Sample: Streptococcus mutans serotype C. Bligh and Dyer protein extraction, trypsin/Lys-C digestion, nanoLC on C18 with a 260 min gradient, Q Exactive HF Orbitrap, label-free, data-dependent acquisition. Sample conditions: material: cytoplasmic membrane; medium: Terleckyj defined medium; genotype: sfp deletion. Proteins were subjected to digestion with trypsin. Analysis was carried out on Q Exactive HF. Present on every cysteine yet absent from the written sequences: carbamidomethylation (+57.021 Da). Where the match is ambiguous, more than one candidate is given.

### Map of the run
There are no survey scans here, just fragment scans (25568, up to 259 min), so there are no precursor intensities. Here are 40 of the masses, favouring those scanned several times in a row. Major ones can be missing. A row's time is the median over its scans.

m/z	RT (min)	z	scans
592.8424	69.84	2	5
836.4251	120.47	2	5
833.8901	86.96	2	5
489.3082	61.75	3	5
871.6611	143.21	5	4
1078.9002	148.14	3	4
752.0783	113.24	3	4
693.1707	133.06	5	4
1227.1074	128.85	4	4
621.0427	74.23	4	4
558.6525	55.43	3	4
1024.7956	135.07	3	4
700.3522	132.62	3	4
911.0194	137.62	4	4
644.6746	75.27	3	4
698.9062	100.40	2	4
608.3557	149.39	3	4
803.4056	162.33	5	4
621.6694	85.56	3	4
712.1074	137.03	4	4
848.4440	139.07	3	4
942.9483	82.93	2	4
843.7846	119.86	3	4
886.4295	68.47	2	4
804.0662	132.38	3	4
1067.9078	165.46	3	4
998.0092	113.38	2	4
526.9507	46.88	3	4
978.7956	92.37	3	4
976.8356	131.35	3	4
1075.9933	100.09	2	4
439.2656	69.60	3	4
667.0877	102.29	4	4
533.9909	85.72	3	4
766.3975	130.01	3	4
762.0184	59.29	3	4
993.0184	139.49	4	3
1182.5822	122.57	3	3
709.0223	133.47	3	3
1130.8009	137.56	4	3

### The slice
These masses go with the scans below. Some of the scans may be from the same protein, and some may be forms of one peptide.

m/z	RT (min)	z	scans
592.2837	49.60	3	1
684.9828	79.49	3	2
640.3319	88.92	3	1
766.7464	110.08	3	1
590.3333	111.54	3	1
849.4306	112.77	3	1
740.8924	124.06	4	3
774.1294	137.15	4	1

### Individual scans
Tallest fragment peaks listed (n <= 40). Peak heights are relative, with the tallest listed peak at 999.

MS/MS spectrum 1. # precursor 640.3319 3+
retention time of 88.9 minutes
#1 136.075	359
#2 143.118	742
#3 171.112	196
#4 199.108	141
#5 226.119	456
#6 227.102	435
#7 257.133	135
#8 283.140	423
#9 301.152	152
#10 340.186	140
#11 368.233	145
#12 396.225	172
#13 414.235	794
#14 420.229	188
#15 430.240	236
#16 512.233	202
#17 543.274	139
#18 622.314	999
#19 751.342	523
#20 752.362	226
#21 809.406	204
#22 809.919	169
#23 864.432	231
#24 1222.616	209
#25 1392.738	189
Interpreted peaks: y3 +CLK = 420.229; y5 +AM = 622.314; y6 +E = 751.342; y7 +I = 864.432; y10 +TEK = 1222.616; y12 +GI = 1392.738; y14++ +PQ = 809.406; b2 +GL = 171.112; a2 = 143.118; internal PQ = 226.119; internal PQG = 283.140; internal PQGI = 396.225
Suggested sequence: GLMPQGITEKIEAMCLK - 0.99

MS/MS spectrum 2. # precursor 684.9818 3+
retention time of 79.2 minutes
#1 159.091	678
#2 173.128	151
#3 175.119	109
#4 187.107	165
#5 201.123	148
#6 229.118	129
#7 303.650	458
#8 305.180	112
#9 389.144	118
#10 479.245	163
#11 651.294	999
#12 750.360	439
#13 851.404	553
Interpreted peaks: y3 +TGK = 305.180; y5 +SS = 479.245; y7 +GD = 651.294; y8 +V = 750.360; y9 +T = 851.404; b3 +SDW = 389.144; y2-NH3 = 187.107; internal TV-CO = 173.128; internal TV = 201.123; Imm-W = 159.091
Suggested sequence: SDWTQADVDALTVGDSSTGK - 0.90

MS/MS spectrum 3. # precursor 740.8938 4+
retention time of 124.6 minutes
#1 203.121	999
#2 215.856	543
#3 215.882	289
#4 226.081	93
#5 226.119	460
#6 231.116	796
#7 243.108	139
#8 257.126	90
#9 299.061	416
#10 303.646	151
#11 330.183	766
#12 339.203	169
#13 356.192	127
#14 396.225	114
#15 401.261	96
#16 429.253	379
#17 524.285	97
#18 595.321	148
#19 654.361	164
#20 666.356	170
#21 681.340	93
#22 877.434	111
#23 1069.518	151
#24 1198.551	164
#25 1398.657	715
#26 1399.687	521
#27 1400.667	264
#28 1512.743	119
Interpreted peaks: y5 = 681.340; y8 +EMK = 1069.518; y9 +E = 1198.551; y11 +SL = 1398.657; y14++ +NQI = 877.434; b2 +MV = 231.116; b3 +V = 330.183; b4 +V = 429.253; b6 +PQ = 654.361; a2 = 203.121; internal PQ = 226.119; internal NQ = 243.108; internal GQA = 257.126; internal PQL = 339.203; internal INQ = 356.192; internal PQLG = 396.225; internal PQLGQA = 595.321
Suggested sequence: MVVVPQLGQAAINQISLEEMKEYLEK - 0.90

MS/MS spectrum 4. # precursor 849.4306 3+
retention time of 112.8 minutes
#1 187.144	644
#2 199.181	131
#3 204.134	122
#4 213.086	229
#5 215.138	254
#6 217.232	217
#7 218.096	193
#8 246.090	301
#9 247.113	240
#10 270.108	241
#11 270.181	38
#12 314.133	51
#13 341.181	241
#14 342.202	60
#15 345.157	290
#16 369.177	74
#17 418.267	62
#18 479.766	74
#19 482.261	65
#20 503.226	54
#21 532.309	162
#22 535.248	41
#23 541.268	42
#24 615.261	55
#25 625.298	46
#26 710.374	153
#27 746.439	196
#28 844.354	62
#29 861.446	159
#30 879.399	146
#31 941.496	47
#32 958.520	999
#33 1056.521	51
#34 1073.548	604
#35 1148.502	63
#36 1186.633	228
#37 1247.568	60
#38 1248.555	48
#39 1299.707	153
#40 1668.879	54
Interpreted peaks: y2 +GK = 204.134; y4 +TL = 418.267; y5 +N = 532.309; y7 +TL = 746.439; y9 +PD = 958.520; y9++ = 479.766; y10 +D = 1073.548; y11 +I = 1186.633; y12 +L = 1299.707; b2 +NM = 246.090; b3 +V = 345.157; b5 +GT = 503.226; b8 +FTQ = 879.399; b11 +PDG = 1148.502; b12 +V = 1247.568; y9-NH3 = 941.496; y10-NH3 = 1056.521; a2 = 218.096; internal TL-CO = 187.144; internal PD = 213.086; internal TL = 215.138; internal PDG = 270.108; internal GVL = 270.181; internal PDT = 314.133; internal LID = 342.202; internal PDGV = 369.177; internal PDGVL = 482.261
Suggested sequence: NMVGTFTQPDGVLIDPDTLNTLGK - 0.99

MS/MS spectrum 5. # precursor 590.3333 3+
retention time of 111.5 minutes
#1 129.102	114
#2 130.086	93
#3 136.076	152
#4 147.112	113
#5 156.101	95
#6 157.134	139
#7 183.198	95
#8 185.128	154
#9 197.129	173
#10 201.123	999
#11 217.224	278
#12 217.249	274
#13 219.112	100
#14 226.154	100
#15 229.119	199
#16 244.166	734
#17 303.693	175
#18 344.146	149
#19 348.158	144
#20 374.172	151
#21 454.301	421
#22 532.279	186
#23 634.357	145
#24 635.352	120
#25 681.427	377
Interpreted peaks: y1 +K = 147.112; y2 +P = 244.166; y4 +PI = 454.301; y6 +NL = 681.427; b2 +IA = 185.128; b5 +FAE = 532.279; y1-H2O = 129.102; y1-NH3 = 130.086; y2-H2O = 226.154; a2 = 157.134; internal FAE = 348.158
Suggested sequence: IAFAEISDQLNLPIPK - 0.90

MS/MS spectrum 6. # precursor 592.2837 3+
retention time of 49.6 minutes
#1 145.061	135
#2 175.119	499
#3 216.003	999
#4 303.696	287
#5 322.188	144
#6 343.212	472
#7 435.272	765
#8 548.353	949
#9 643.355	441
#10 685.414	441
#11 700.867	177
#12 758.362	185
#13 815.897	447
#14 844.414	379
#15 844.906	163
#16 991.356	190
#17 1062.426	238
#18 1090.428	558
Interpreted peaks: y1 +R = 175.119; y2 +F = 322.188; y3 +I = 435.272; y4 +L = 548.353; y5 +H = 685.414; y5++ = 343.212; y10++ = 643.355; y11++ +D = 700.867; y13++ +DD = 815.897; y14++ +G = 844.414; b2 +SG = 145.061; b9 = 991.356; b10 +V = 1090.428; a10 = 1062.426
Suggested sequence: SGDDDERESVHLIFR - 0.99

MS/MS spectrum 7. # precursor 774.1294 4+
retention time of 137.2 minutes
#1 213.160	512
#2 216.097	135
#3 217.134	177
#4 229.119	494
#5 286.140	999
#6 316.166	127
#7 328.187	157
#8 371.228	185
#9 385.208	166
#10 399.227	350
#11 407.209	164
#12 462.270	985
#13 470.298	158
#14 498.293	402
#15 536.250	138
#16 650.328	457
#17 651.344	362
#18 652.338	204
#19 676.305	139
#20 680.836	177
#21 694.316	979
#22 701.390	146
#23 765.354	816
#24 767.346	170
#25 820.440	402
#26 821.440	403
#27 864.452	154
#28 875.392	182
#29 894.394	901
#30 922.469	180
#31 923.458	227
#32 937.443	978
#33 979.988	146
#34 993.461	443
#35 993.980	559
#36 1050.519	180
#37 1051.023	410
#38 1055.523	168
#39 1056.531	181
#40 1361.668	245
Interpreted peaks: no assignments
Suggested sequence: no peptide assigned

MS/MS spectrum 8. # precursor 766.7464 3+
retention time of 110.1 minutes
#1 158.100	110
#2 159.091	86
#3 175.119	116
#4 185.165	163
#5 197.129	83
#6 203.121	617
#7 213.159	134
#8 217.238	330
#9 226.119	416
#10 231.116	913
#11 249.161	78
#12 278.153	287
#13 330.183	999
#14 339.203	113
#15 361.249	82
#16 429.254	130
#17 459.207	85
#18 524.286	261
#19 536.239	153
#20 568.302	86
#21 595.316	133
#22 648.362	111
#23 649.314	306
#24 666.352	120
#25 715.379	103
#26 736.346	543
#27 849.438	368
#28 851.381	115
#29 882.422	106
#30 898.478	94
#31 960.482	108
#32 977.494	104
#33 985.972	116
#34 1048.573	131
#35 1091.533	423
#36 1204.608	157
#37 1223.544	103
Against scan 3, the neutral mass is about 662.33 Da lighter. Shared peaks include that scan's b2, b3 and b4. Shifted by that mass: that scan's y11 to 736.346 (y6 here).
Interpreted peaks: y2 +MK = 278.153; y4 +EE = 536.239; y5 +L = 649.314; y6 +S = 736.346; y7 +I = 849.438; y8 +Q = 977.494; y9 +N = 1091.533; y10 +I = 1204.608; b2 +MV = 231.116; b3 +V = 330.183; b4 +V = 429.254; y8-NH3 = 960.482; a2 = 203.121; internal VP = 197.129; internal PQ = 226.119; internal PQL = 339.203; internal SLEE = 459.207; internal PQLGQA = 595.316
Suggested sequence: MVVVPQLGQAAINQISLEEMK - 0.99

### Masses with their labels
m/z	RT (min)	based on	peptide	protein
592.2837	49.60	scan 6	SGDDDERESVHLIFR	MFS transporter (A0AAX1K0G0)
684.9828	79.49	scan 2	SDWTQADVDALTVGDSSTGK	MFS transporter (A0AAX1K0G0)
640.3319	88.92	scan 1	GLMPQGITEKIEAMCLK	a variant or close relative of aroB
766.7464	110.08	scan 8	MVVVPQLGQAAINQISLEEMK	aroB
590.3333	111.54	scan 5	IAFAEISDQLNLPIPK	ATP-grasp domain-containing protein (A0AAX1K1I8)
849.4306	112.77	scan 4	NMVGTFTQPDGVLIDPDTLNTLGK	aroB
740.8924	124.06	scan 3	MVVVPQLGQAAINQISLEEMKEYLEK	aroB
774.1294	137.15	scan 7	unknown	-

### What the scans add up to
- Scans 1, 3, 4 and 8: 4 peptides of 3-dehydroquinate synthase (aroB, Q8DUW2) or of its close relatives.
- Scans 2 and 6: 2 peptides of MFS transporter (IGS65_006205, A0AAX1K0G0). These scans cover residues 275-289 and 320-339 of its 411 residues.